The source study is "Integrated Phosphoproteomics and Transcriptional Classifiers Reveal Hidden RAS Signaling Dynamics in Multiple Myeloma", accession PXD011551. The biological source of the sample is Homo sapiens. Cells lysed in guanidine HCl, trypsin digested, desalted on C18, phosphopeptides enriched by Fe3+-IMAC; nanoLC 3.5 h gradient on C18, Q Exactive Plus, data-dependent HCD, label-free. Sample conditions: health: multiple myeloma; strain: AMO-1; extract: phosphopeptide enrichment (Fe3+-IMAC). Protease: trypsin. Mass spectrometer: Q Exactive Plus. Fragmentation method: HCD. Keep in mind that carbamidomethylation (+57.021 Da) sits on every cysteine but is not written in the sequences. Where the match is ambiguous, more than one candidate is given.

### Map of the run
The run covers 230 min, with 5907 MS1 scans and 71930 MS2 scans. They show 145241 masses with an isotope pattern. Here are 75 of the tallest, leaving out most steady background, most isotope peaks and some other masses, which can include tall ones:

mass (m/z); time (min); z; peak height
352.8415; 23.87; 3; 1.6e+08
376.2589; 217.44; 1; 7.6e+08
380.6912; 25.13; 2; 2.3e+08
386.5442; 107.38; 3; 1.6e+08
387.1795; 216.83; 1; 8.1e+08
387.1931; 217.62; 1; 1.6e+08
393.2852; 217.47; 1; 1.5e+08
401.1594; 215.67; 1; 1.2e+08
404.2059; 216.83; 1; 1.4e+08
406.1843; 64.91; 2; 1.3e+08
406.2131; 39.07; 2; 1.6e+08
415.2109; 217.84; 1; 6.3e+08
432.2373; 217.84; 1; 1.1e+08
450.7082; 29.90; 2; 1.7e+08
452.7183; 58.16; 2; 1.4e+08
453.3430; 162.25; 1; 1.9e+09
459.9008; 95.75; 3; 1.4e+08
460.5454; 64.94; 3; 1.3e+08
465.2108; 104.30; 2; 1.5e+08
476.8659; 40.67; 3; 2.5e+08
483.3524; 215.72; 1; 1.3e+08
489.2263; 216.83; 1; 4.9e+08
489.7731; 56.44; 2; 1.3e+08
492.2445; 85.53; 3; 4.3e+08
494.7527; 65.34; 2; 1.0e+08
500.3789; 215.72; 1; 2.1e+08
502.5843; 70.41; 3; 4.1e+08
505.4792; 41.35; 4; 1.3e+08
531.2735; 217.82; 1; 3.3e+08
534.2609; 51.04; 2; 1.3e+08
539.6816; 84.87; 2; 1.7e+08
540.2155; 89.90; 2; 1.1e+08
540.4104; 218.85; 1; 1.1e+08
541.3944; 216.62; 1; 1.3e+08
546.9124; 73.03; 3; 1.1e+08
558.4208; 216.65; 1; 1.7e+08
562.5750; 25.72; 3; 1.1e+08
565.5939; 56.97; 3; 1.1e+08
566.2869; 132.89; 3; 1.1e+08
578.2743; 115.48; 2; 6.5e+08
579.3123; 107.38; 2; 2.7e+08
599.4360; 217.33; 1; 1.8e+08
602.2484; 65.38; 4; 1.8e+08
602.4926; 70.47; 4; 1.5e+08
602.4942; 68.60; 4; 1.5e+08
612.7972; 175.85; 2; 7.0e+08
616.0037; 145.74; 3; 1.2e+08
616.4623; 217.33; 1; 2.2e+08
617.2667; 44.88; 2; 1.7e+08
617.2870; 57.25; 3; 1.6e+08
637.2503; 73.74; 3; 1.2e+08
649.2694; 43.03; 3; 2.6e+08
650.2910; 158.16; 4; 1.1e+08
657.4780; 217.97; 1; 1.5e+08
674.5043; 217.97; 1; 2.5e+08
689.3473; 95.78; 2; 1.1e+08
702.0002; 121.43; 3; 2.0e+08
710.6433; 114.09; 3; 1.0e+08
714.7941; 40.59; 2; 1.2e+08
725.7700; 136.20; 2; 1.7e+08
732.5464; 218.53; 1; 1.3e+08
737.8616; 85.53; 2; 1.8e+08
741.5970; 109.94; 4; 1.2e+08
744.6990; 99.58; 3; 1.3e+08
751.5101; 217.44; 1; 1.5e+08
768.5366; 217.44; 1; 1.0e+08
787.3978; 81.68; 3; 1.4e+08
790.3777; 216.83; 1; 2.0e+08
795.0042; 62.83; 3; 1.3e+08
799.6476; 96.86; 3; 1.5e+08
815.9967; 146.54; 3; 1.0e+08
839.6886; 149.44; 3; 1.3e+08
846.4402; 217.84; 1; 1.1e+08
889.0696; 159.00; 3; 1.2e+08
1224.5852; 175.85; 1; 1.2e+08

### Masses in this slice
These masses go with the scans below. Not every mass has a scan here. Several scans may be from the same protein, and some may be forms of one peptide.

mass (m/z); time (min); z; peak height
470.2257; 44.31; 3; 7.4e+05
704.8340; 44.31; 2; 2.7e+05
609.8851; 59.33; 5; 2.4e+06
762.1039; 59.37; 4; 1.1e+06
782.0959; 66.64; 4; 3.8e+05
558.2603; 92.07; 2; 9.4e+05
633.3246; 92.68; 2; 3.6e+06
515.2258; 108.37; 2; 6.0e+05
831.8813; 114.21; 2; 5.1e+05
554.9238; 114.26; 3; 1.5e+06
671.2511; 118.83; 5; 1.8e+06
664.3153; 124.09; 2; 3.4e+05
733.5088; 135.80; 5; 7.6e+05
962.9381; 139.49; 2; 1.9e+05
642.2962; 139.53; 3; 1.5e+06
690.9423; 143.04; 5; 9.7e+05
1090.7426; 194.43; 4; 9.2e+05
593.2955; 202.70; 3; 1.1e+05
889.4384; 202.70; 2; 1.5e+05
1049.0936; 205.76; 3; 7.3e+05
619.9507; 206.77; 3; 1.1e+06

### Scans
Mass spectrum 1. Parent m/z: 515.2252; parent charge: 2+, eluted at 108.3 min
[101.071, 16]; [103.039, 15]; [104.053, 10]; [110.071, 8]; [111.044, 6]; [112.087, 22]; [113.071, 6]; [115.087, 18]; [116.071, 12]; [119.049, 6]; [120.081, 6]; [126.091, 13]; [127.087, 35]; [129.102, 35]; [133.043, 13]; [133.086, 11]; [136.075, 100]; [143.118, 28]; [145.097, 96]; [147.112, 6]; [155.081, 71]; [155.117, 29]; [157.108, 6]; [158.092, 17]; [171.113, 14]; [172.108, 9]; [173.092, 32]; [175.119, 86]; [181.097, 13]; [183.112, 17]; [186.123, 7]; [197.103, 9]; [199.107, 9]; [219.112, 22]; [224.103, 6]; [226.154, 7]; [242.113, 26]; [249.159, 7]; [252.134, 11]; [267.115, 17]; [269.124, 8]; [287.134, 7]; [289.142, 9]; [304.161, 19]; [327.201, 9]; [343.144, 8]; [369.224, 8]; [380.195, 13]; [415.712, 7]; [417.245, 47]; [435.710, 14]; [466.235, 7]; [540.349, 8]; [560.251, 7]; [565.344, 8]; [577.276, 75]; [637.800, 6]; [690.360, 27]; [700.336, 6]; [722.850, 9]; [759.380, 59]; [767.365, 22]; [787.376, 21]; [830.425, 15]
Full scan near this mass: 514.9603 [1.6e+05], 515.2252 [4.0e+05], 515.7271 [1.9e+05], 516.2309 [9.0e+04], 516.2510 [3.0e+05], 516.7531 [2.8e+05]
Explained peaks: {"a2": 145.10, "y1": 175.12, "y4": 577.28, "b2-H2O": 155.08, "y6-H3PO4": 759.38, "y3": 417.25, "b2": 173.09, "y5": 690.36, "b3-H3PO4": 242.11, "imm. R-NH3": 112.09, "y2": 304.16, "y1-NH3": 158.09, "y7-H3PO4": 830.43, "imm. C(cam)": 133.04, "y6-H3PO4²⁺": 380.20, "y4²⁺": 289.14, "y7-H3PO4²⁺": 415.71, "parent-H3PO4²⁺": 466.24, "y2-NH3": 287.13, "y4-NH3": 560.25, "y1-H2O": 157.11}
ID: TAS(+79.97)LCLER
Chance of being right: 0.99
Close rivals: none close
From: Zinc finger and BTB domain-containing protein 38 (ZBTB38, Q8NAP3)

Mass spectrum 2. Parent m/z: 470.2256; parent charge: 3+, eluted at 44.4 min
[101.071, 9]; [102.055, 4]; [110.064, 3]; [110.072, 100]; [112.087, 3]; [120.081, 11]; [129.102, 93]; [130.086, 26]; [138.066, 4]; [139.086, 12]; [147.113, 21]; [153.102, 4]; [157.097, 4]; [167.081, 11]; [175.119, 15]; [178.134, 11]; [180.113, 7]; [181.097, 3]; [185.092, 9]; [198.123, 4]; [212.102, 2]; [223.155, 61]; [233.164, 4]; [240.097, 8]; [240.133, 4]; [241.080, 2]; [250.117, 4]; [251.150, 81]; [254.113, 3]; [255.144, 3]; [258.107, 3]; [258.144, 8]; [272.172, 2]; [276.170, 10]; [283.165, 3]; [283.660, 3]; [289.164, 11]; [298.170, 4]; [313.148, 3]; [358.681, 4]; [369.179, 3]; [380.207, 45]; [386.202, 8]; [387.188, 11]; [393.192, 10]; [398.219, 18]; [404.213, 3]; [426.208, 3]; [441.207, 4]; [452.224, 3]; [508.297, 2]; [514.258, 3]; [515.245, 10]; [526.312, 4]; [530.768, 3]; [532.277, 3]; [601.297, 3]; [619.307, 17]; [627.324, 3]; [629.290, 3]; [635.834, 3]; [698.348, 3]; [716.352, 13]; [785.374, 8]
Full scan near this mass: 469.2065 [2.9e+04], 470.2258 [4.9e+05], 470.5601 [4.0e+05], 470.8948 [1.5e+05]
Explained peaks: {"imm. H": 110.07, "y1-H2O": 129.10, "b2": 251.15, "a2": 223.16, "b3-H2O": 380.21, "y1-NH3": 130.09, "y1": 147.11, "b3": 398.22, "y5": 619.31, "y6": 716.35, "imm. F": 120.08, "internal PS-H2O": 167.08, "y3-NH3": 387.19, "y7-H3PO4²⁺": 393.19, "y4-NH3": 515.25, "internal FK": 276.17, "imm. Q": 101.07, "internal PS": 185.09, "internal QE-H2O": 240.10, "y2-H2O": 258.14, "y7-H3PO4": 785.37, "y3-H2O": 386.20, "b5-H3PO4²⁺": 298.17, "internal PS-CO": 157.10, "b4": 526.31, "internal PSQQ": 441.21, "imm. E": 102.06, "y6²⁺": 358.68, "internal PSQ": 313.15, "y3": 404.21, "y4-H2O": 514.26, "y4": 532.28, "y5-H2O": 601.30, "b4-NH3²⁺": 255.14, "internal QE": 258.11, "y6-H2O": 698.35, "y9-H3PO4²⁺": 530.77, "b4-H2O": 508.30}
ID: HLFKS(+79.97)PSQQEK
Chance of being right: 0.99
Close rivals: none close
From: Zinc finger and BTB domain-containing protein 38 (ZBTB38, Q8NAP3)

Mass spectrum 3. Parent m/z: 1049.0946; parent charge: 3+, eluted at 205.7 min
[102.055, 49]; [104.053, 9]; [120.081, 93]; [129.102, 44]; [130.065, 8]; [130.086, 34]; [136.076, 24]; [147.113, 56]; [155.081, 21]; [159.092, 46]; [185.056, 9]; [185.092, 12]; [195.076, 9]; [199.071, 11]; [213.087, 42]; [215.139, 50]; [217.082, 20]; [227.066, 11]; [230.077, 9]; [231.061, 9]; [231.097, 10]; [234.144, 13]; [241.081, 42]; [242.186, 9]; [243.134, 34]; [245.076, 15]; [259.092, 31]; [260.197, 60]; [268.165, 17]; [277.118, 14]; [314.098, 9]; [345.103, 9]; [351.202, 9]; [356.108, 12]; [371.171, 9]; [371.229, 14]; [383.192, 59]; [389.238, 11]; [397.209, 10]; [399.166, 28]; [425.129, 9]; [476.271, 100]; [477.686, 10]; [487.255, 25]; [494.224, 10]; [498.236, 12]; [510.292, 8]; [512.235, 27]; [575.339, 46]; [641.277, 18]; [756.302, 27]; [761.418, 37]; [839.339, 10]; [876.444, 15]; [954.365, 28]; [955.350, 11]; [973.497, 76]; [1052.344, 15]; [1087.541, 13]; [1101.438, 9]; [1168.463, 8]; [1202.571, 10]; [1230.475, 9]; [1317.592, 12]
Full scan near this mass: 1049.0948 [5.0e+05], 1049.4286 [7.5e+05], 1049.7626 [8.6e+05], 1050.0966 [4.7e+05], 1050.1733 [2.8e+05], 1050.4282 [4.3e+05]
Explained peaks: {"y4": 476.27, "imm. F": 120.08, "y8": 973.50, "y2": 260.20, "internal PGLD": 383.19, "y1": 147.11, "a2": 215.14, "imm. E": 102.06, "imm. W": 159.09, "y5": 575.34, "y1-H2O": 129.10, "internal EE-H2O": 241.08, "internal PD": 213.09, "y6": 761.42, "b2": 243.13, "y1-NH3": 130.09, "internal EE": 259.09, "internal PDW": 399.17, "internal PGLDE": 512.24, "y8²⁺": 487.26, "internal PG": 155.08, "internal SE": 217.08, "internal PGLDEE": 641.28, "internal PGL": 268.17, "internal DE": 245.08, "y7": 876.44, "y3-H2O": 371.23, "internal FE": 277.12, "y9": 1087.54, "y11": 1317.59, "internal PD-CO": 185.09, "internal PDWV": 498.24, "internal SE-H2O": 199.07, "y3": 389.24, "internal DE-H2O": 227.07, "b4": 397.21, "internal EE-CO": 231.10, "y10": 1202.57, "internal DD": 231.06, "internal DDN": 345.10, "internal DN": 230.08, "y2-H2O": 242.19, "b5": 510.29}
ID: LEPGLDEEDT(+79.97)DFEEEDDNPDWVSELK
Chance of being right: 0.99
Close rivals: none close
From: Serine/threonine-protein kinase Nek3 (NEK3, P51956)

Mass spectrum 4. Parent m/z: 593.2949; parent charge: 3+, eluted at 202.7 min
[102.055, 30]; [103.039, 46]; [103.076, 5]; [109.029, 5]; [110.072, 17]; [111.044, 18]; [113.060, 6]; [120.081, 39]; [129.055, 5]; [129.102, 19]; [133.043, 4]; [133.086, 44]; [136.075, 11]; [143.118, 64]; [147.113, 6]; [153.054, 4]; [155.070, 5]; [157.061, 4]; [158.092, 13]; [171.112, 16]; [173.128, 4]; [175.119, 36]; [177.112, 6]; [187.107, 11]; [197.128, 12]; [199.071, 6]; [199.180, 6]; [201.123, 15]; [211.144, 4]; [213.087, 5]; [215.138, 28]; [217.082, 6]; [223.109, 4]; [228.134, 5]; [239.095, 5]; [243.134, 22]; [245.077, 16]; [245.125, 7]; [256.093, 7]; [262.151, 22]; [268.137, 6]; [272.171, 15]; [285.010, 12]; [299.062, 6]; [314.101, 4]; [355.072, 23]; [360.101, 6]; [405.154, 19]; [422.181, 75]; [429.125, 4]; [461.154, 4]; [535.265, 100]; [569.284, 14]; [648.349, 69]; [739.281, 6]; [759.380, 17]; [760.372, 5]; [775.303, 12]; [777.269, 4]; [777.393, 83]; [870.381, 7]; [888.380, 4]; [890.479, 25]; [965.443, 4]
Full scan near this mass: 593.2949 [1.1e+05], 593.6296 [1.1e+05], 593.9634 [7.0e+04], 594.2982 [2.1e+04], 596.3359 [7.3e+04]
Explained peaks: {"y4": 535.27, "y6": 777.39, "y3": 422.18, "y5": 648.35, "a2": 143.12, "y1": 175.12, "imm. E": 102.06, "internal IE-CO": 215.14, "y7": 890.48, "y2": 262.15, "internal IE": 243.13, "y3-NH3": 405.15, "y6-H2O": 759.38, "internal DE": 245.08, "b2": 171.11, "internal SL": 201.12, "y1-NH3": 158.09, "b8": 775.30, "b9-H2O": 870.38, "y2-NH3": 245.13, "internal DED": 360.10, "internal TD": 217.08, "y4²⁺": 268.14, "internal TD-H2O": 199.07, "y6-NH3": 760.37, "b3": 228.13, "internal TDED": 461.15, "imm. C(cam)": 133.04, "internal SL-CO": 173.13}
ID: GLGTDEDSLIEIICSR
Chance of being right: 0.99
Close rivals: none close
From: Annexin A2 (ANXA2, P07355) (or a close relative)

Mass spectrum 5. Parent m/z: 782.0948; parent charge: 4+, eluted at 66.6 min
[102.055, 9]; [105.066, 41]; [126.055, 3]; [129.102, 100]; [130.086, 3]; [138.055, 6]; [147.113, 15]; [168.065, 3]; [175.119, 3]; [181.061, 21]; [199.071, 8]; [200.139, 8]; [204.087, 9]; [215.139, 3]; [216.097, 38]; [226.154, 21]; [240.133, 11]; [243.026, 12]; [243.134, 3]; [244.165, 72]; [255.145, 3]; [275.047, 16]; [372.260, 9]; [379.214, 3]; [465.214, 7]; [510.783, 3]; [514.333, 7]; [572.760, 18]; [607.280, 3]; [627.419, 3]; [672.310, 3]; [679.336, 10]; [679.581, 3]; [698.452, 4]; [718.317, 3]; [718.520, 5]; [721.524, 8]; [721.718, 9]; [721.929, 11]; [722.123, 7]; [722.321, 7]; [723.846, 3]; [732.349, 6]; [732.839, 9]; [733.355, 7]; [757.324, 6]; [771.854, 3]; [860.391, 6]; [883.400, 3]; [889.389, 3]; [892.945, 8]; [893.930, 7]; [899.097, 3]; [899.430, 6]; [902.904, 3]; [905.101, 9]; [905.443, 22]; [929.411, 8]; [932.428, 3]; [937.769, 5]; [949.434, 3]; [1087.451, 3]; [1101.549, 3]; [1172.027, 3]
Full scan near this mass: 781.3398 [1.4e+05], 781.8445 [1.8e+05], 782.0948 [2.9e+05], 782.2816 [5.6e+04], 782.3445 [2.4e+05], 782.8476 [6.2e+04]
Explained peaks: {"y1-H2O": 129.10, "y2": 244.17, "b2": 216.10, "y2-H2O": 226.15, "y1": 147.11, "y3": 372.26, "imm. E": 102.06, "b2-NH3": 199.07, "y17²⁺": 892.95, "y5": 514.33, "y7": 698.45, "y1-NH3": 130.09, "b8-NH3": 932.43, "y6": 627.42}
ID: SQPVREHDGS(+79.97)S(+79.97)PGNTGKENCEALAAKPK via the M+1 peak
Chance of being right: 0.80
Close rivals: SQPVREHDGSS(+79.97)PGNT(+79.97)GKENCEALAAKPK via the M+1 peak - 0.05
Localization is not certain.
From: Zinc finger and BTB domain-containing protein 38 (ZBTB38, Q8NAP3)

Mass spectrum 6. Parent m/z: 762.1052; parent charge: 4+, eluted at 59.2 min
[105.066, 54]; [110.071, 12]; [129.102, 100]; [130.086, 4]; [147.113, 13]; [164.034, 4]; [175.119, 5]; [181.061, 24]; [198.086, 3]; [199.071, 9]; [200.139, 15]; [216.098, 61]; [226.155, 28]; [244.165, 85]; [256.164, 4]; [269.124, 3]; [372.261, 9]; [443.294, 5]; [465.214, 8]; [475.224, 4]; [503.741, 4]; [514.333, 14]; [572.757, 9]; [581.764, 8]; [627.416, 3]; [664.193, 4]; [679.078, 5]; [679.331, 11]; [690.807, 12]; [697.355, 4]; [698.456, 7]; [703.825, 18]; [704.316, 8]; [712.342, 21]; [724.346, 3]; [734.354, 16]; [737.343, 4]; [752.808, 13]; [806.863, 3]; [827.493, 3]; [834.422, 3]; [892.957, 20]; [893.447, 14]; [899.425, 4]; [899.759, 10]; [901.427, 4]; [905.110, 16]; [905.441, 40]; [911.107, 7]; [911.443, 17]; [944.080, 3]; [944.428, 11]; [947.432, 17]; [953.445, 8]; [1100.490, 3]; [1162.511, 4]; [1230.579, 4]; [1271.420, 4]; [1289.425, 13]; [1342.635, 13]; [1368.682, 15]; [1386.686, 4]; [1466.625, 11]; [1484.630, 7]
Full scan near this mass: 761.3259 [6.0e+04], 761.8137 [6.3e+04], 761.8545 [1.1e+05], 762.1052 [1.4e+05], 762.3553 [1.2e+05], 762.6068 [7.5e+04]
Explained peaks: {"y1-H2O": 129.10, "y2": 244.17, "b2": 216.10, "y2-H2O": 226.16, "y17²⁺": 892.96, "internal PVREHD": 734.35, "y5": 514.33, "y1": 147.11, "imm. H": 110.07, "b2-NH3": 199.07, "y3": 372.26, "b11-H3PO4²⁺": 581.76, "y7": 698.46, "y4": 443.29, "b11-H3PO4": 1162.51, "b8²⁺": 475.22, "b9²⁺": 503.74, "y1-NH3": 130.09, "b6": 697.36, "internal ALA": 256.16, "b2-H2O": 198.09, "y6": 627.42, "b7": 834.42, "y8": 827.49, "internal PGN": 269.12}
ID: SQPVREHDGSS(+79.97)PGNTGKENCEALAAKPK via the M+1 peak
Chance of being right: 0.80
Close rivals: SQPVREHDGS(+79.97)SPGNTGKENCEALAAKPK via the M+1 peak - 0.20
Localization is not certain.
From: Zinc finger and BTB domain-containing protein 38 (ZBTB38, Q8NAP3)

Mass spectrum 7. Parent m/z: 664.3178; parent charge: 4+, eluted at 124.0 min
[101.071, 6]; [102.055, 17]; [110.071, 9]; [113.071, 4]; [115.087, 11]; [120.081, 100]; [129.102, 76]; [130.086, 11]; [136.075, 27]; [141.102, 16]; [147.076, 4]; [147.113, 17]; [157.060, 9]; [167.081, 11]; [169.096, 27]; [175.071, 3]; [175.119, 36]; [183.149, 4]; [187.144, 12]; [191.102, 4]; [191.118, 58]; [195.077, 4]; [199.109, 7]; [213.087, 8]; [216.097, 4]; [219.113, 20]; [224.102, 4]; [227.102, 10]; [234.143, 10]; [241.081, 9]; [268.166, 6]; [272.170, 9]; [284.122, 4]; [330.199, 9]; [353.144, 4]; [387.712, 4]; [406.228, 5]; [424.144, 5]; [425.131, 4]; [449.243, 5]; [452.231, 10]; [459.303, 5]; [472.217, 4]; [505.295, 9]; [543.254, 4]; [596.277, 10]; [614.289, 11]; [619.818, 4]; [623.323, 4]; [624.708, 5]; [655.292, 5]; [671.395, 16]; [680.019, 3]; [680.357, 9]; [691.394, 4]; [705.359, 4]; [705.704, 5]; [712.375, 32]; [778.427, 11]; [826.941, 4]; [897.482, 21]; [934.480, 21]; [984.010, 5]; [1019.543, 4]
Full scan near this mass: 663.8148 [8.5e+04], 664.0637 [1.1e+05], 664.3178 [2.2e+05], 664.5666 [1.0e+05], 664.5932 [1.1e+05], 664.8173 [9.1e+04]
Explained peaks: {"imm. F": 120.08, "a2": 191.12, "y1": 175.12, "y17-H3PO4²⁺": 934.48, "y8": 897.48, "b2": 219.11, "imm. E": 102.06, "internal PAV": 268.17, "imm. Q": 101.07, "y4": 459.30, "y18-H3PO4²⁺": 984.01, "y8²⁺": 449.24, "internal DPA": 284.12, "y15-H3PO4²⁺": 826.94}
ID: AFSDPAVSQSLKDDS(+79.97)KPEPDKVGR via the M+1 peak
Chance of being right: 0.20
Close rivals: AFSDPAVSQS(+79.97)LKDDSKPEPDKVGR via the M+1 peak - 0.15; AFSDPAVS(+79.97)QSLKDDSKPEPDKVGR via the M+1 peak - 0.05
Localization is not certain.
From: Zinc finger and BTB domain-containing protein 38 (ZBTB38, Q8NAP3), if the peptide is right

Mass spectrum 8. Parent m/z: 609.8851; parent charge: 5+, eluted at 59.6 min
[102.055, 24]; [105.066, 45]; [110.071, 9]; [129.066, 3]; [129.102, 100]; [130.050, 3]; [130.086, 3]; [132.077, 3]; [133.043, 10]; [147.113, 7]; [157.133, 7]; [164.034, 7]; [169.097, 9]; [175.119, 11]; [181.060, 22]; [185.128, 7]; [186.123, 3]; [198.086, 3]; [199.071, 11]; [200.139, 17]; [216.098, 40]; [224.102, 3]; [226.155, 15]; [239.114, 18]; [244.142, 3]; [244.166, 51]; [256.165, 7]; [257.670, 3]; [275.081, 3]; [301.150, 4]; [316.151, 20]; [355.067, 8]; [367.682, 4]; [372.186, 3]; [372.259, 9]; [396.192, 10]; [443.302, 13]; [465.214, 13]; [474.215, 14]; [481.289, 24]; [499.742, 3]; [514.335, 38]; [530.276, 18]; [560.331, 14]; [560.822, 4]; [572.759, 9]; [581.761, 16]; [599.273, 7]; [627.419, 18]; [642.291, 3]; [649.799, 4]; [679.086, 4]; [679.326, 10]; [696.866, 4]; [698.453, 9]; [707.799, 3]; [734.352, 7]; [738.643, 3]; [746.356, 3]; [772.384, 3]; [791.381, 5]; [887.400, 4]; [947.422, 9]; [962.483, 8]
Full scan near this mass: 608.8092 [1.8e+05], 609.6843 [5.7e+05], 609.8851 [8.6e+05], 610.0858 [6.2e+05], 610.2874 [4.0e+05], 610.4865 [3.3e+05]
Explained peaks: {"y1-H2O": 129.10, "y2": 244.17, "b2": 216.10, "y5": 514.34, "imm. E": 102.06, "internal QPVR": 481.29, "y6": 627.42, "b11-H3PO4²⁺": 581.76, "y2-H2O": 226.16, "y4": 443.30, "b2-NH3": 199.07, "imm. C(cam)": 133.04, "y7": 698.45, "y3": 372.26, "imm. H": 110.07, "y1": 147.11, "internal ALA": 256.17, "internal PVREHD": 734.35, "y1-NH3": 130.09, "y5²⁺": 257.67, "b2-H2O": 198.09, "b13²⁺": 707.80, "internal KEN": 372.19}
ID: SQPVREHDGSS(+79.97)PGNTGKENCEALAAKPK via the M+1 peak
Chance of being right: 0.70
Close rivals: SQPVREHDGS(+79.97)SPGNTGKENCEALAAKPK via the M+1 peak - 0.15
Localization is not certain.
From: Zinc finger and BTB domain-containing protein 38 (ZBTB38, Q8NAP3)

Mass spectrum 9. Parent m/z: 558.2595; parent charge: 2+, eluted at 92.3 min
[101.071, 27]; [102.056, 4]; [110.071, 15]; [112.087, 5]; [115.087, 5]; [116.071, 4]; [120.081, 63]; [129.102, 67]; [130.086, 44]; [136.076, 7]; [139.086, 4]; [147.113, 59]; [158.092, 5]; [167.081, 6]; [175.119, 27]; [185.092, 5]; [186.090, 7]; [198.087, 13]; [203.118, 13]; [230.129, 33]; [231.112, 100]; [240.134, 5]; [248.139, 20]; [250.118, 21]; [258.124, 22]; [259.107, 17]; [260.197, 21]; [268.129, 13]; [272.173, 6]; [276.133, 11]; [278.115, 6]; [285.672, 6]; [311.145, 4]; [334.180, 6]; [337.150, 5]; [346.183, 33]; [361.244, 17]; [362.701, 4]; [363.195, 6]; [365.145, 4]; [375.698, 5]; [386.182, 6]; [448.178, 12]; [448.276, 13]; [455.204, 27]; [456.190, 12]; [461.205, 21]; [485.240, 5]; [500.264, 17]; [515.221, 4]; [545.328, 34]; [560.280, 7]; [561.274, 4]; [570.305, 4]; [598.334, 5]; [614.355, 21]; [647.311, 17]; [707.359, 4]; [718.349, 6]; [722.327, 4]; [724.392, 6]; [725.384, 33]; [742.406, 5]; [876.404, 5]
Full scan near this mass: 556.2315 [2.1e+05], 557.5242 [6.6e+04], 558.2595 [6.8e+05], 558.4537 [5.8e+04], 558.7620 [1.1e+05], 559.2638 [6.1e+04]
Explained peaks: {"y1-H2O": 129.10, "imm. F": 120.08, "y1": 147.11, "y1-NH3": 130.09, "y5": 545.33, "a1": 101.07, "b2-H2O": 258.12, "y6-H3PO4": 614.36, "y2": 260.20, "a2": 248.14, "y3": 361.24, "b2-NH3": 259.11, "y4": 448.28, "b2": 276.13, "b3-H2O": 386.18, "y7-H3PO4": 742.41}
ID: QFQS(+79.97)PSTLK
Chance of being right: 0.99
Close rivals: none close
From: Zinc finger and BTB domain-containing protein 38 (ZBTB38, Q8NAP3)

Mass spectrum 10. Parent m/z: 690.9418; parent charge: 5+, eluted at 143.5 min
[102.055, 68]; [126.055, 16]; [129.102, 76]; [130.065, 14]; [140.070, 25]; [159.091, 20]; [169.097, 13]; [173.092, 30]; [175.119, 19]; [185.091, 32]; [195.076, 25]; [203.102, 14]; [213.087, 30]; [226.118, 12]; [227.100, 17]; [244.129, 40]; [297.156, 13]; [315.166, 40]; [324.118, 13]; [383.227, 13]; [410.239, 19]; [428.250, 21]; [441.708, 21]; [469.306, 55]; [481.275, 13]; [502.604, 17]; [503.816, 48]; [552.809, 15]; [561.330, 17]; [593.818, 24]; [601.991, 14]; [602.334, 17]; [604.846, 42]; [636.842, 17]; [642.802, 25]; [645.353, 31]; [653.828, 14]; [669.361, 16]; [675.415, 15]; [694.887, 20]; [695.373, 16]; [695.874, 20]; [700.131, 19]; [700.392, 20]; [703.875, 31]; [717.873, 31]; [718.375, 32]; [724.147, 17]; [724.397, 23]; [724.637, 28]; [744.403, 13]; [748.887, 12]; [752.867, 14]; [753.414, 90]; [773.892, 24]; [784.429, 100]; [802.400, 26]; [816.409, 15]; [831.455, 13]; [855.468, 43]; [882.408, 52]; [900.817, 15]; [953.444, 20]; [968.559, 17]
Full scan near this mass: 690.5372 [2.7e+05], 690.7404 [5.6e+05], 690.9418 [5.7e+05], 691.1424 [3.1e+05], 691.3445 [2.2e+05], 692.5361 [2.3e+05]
Explained peaks: none made
ID: no peptide assigned

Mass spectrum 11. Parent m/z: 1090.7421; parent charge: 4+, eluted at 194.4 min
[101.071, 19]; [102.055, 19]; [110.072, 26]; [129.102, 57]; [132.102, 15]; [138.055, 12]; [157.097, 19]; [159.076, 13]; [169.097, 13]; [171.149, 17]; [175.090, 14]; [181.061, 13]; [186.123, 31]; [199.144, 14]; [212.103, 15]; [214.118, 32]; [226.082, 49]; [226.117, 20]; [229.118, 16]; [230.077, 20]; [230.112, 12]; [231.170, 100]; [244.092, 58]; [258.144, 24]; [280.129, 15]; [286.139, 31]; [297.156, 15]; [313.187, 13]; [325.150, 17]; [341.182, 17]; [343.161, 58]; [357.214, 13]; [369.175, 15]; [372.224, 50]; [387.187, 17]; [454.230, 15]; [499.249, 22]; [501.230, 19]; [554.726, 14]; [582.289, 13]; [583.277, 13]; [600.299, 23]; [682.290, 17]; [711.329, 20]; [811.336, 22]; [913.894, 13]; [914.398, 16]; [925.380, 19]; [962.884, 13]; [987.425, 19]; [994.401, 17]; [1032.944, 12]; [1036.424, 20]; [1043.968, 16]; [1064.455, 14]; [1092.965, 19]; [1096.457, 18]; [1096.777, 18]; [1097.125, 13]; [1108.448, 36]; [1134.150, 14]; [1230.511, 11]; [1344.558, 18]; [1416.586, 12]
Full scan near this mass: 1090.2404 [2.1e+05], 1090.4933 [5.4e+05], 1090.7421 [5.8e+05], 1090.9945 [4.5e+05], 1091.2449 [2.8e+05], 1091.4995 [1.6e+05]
Explained peaks: {"y2": 231.17, "internal DNI": 343.16, "b10-H3PO4": 1108.45, "b3": 286.14, "imm. H": 110.07, "a3": 258.14, "b7": 811.34, "b17²⁺": 1036.42, "b18²⁺": 1092.97, "imm. E": 102.06, "imm. Q": 101.07, "b17-H3PO4²⁺": 987.43, "b8": 925.38, "b28³⁺": 1096.46, "b9-H3PO4": 994.40, "b6": 682.29, "internal IGSE": 387.19, "b18-H3PO4²⁺": 1043.97, "b16-H3PO4²⁺ 13C": 914.40, "y1": 132.10, "internal NPLE": 454.23, "b10-H3PO4²⁺": 554.73, "b29³⁺": 1134.15, "b16²⁺": 962.88, "internal PLENQ": 582.29, "internal NVV": 313.19, "b16-H3PO4²⁺": 913.89, "b12": 1416.59}
ID: IGDVCHENS(+79.97)NPLENQHFIGSEDNDQKDNIQTGVENVVL via the M+2 peak
Chance of being right: 0.75
Close rivals: none close
From: Zinc finger and BTB domain-containing protein 38 (ZBTB38, Q8NAP3), if the peptide is right

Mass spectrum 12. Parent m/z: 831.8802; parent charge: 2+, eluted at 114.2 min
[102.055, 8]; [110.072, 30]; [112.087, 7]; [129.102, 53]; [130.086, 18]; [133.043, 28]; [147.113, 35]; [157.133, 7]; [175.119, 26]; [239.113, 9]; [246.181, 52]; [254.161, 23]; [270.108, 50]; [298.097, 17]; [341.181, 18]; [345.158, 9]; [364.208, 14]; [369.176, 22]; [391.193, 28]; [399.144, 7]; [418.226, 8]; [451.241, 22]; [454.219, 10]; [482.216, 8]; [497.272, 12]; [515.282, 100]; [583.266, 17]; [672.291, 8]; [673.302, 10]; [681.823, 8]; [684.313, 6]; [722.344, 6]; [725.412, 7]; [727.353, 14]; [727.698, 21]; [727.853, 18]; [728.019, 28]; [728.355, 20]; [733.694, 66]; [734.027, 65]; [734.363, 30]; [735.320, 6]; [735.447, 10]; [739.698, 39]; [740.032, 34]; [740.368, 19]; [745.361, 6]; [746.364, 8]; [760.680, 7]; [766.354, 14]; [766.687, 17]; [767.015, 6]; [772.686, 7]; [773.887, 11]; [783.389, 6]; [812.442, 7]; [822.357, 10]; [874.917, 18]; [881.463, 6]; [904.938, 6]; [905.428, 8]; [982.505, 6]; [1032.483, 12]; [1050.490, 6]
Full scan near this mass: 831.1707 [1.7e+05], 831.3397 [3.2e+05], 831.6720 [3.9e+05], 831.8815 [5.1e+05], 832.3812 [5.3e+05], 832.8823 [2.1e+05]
Explained peaks: {"y5": 515.28, "y1-H2O": 129.10, "y2": 246.18, "internal PGD": 270.11, "y1": 147.11, "imm. H": 110.07, "imm. C(cam)": 133.04, "internal PGDV": 369.18, "y1-NH3": 130.09, "b5": 583.27, "y5-H2O": 497.27, "a4": 454.22, "b3": 345.16, "b4": 482.22, "y4": 418.23, "y8": 812.44, "internal CHT": 399.14, "y7": 725.41, "a2": 157.13, "b6": 684.31, "b10-H3PO4": 1050.49, "y9-H3PO4": 881.46}
ID: ALCHTTS(+79.97)SPLPGDVK
Chance of being right: 0.75
Close rivals: ALCHTTSS(+79.97)PLPGDVK - 0.20
Localization is not certain.
From: 5-azacytidine-induced protein 2 (AZI2, Q9H6S1)

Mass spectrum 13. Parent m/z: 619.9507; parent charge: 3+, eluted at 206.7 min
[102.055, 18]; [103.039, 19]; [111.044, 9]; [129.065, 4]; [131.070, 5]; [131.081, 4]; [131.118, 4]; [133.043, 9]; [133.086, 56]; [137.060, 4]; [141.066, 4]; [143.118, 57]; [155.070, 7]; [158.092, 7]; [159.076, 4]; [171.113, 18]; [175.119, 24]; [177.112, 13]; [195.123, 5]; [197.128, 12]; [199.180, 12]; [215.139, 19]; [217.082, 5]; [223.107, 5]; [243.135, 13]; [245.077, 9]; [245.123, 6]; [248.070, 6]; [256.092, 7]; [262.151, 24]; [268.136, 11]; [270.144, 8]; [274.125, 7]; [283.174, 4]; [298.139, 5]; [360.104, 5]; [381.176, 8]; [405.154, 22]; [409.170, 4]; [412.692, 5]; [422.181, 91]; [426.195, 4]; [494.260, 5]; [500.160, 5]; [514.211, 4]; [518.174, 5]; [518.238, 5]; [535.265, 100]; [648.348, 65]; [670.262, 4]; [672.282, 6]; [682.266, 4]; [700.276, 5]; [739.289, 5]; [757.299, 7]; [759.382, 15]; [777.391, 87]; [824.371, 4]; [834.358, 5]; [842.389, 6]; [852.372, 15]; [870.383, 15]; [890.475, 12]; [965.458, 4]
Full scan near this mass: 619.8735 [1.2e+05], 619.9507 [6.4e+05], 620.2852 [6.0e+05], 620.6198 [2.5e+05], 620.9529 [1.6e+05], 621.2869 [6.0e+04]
Against scan 4, the neutral mass is about 79.97 Da heavier. Shared peaks include scan 4's y1, y2, y3, y4, y4²⁺, y5, y6 and y7.
Explained peaks: {"y4": 535.27, "y3": 422.18, "y6": 777.39, "y5": 648.35, "a2": 143.12, "y1": 175.12, "y2": 262.15, "y3-NH3": 405.15, "internal IE-CO": 215.14, "b2": 171.11, "imm. E": 102.06, "b9-H3PO4": 870.38, "y6-H2O": 759.38, "internal IE": 243.14, "y7": 890.48, "y4²⁺": 268.14, "internal DE": 245.08, "imm. C(cam)": 133.04, "b8-H3PO4": 757.30, "y1-NH3": 158.09, "y2-NH3": 245.12, "internal CS": 248.07, "y4-NH3": 518.24, "internal TD": 217.08, "internal DED": 360.10, "internal GT": 159.08, "internal GT-CO": 131.08, "b7-H2O": 670.26, "internal GT-H2O": 141.07, "b5-H2O": 426.20}
ID: GLGTDEDS(+79.97)LIEIICSR
Chance of being right: 0.65
Close rivals: GLGT(+79.97)DEDSLIEIICSR - 0.30
Localization is not certain.
From: Annexin A2 (ANXA2, P07355) (or a close relative)

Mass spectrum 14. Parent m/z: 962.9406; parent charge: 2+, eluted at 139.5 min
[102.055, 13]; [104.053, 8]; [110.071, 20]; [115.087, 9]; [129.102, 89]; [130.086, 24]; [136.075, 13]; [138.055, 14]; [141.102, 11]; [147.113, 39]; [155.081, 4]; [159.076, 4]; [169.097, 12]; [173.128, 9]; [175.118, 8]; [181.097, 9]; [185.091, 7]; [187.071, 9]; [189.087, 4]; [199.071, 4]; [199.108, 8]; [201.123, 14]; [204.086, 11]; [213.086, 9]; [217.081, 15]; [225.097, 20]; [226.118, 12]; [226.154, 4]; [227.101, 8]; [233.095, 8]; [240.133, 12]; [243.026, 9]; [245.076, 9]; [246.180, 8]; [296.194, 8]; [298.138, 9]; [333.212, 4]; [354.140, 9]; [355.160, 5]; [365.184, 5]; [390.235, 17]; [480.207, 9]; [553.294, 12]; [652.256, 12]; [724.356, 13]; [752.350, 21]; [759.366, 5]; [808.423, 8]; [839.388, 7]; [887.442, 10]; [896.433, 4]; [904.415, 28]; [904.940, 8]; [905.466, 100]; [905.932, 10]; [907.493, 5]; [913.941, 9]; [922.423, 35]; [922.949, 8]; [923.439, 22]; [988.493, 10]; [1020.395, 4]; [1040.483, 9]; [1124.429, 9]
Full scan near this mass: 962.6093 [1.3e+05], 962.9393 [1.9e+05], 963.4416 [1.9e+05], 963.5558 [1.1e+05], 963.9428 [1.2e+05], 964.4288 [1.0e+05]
Explained peaks: {"y9": 905.47, "y1-H2O": 129.10, "y1": 147.11, "b9-H3PO4": 922.42, "y1-NH3": 130.09, "b7": 752.35, "imm. H": 110.07, "internal HS": 225.10, "y4": 390.24, "b2": 201.12, "imm. Y": 136.08, "a7": 724.36, "imm. E": 102.06, "y5": 553.29, "y10-H3PO4": 988.49, "parent-H3PO4²⁺": 913.94, "internal EG": 187.07, "a2": 173.13, "y2": 246.18, "b3-H2O": 296.19, "y8": 808.42, "b8": 839.39, "internal PS": 185.09, "internal SA": 159.08, "y3": 333.21, "b9": 1020.40}
ID: LSLEGDHST(+79.97)PPSAYGSVK
Chance of being right: 0.98
Close rivals: none close
From: Annexin A2 (ANXA2, P07355) (or a close relative)

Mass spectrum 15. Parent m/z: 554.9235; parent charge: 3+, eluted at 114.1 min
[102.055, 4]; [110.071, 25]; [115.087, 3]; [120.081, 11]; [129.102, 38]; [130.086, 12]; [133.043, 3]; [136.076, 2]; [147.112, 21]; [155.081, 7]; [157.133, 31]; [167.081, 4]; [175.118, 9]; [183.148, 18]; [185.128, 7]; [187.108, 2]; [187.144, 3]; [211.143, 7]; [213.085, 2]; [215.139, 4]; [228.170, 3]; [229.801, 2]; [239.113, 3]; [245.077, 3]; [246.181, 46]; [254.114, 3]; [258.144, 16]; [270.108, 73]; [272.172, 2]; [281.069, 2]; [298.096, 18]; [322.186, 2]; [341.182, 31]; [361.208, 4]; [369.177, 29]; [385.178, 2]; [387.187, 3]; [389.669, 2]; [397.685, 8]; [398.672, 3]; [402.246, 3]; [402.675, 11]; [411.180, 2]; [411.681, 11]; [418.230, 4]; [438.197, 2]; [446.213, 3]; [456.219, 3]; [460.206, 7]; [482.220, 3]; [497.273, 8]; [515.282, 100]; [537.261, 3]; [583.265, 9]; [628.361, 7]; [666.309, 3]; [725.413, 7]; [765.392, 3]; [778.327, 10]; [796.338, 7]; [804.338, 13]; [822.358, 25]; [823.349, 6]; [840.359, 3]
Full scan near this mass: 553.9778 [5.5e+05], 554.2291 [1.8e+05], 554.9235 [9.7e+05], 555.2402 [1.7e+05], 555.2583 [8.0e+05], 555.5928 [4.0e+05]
Explained peaks: {"y5": 515.28, "internal PGD": 270.11, "y2": 246.18, "y1-H2O": 129.10, "a2": 157.13, "internal PGDV": 369.18, "imm. H": 110.07, "y1": 147.11, "internal CH": 298.10, "internal PL-CO": 183.15, "y5²⁺": 258.14, "y1-NH3": 130.09, "b5": 583.27, "y5-H2O": 497.27, "internal PL": 211.14, "b2": 185.13, "internal PG": 155.08, "y7": 725.41, "y6": 628.36, "y3": 361.21, "y4": 418.23, "imm. C(cam)": 133.04, "b8-H3PO4": 840.36, "y2-H2O": 228.17, "b4": 482.22, "internal HT": 239.11, "y8-NH3²⁺": 438.20, "internal LCH": 411.18}
ID: ALCHTTSS(+79.97)PLPGDVK
Chance of being right: 0.60
Close rivals: ALCHTTS(+79.97)SPLPGDVK - 0.30; ALCHTT(+79.97)SSPLPGDVK - 0.05
Localization is not certain.
From: 5-azacytidine-induced protein 2 (AZI2, Q9H6S1)

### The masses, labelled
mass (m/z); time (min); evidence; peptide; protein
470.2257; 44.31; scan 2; HLFKS(+79.97)PSQQEK; ZBTB38
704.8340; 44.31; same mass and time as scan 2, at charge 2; HLFKS(+79.97)PSQQEK; ZBTB38
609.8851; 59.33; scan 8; SQPVREHDGSS(+79.97)PGNTGKENCEALAAKPK via the M+1 peak (site uncertain); ZBTB38
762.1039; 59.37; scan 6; SQPVREHDGSS(+79.97)PGNTGKENCEALAAKPK via the M+1 peak (site uncertain); ZBTB38
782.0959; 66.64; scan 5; SQPVREHDGS(+79.97)S(+79.97)PGNTGKENCEALAAKPK via the M+1 peak (site uncertain); ZBTB38
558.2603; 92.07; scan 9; QFQS(+79.97)PSTLK; ZBTB38
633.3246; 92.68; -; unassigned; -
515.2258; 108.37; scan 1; TAS(+79.97)LCLER; ZBTB38
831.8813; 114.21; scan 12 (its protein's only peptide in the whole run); ALCHTTS(+79.97)SPLPGDVK (site uncertain); AZI2 (rests on one peptide)
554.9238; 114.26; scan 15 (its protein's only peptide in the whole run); ALCHTTSS(+79.97)PLPGDVK (site uncertain); AZI2 (rests on one peptide)
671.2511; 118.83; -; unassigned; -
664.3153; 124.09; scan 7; AFSDPAVSQSLKDDS(+79.97)KPEPDKVGR via the M+1 peak (only a guess); ZBTB38, if the peptide is right
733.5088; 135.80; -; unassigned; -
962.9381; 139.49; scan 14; LSLEGDHST(+79.97)PPSAYGSVK; ANXA2 (or a close relative)
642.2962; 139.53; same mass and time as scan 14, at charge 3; LSLEGDHST(+79.97)PPSAYGSVK; ANXA2 (or a close relative)
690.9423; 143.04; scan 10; unassigned; -
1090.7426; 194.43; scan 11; IGDVCHENS(+79.97)NPLENQHFIGSEDNDQKDNIQTGVENVVL via the M+2 peak (uncertain); ZBTB38, if the peptide is right
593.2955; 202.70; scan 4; GLGTDEDSLIEIICSR; ANXA2 (or a close relative)
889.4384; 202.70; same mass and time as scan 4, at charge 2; GLGTDEDSLIEIICSR; ANXA2 (or a close relative)
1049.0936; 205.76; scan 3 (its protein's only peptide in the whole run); LEPGLDEEDT(+79.97)DFEEEDDNPDWVSELK; NEK3 (rests on one peptide)
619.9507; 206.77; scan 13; GLGTDEDS(+79.97)LIEIICSR (site uncertain); ANXA2 (or a close relative)

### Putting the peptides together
- Scans 1, 2, 5, 6, 8 and 9: 4 peptides of Zinc finger and BTB domain-containing protein 38 (ZBTB38, Q8NAP3). These scans cover residues 198-205, 234-261, 1018-1026 and 1147-1157 of its 1195 residues. Scans 7 and 11 may belong here too.
- Scans 4, 13 and 14: 2 peptides of Annexin A2 (ANXA2, P07355). These scans cover residues 11-28 and 120-135 of its 339 residues. Each could also come from a close relative.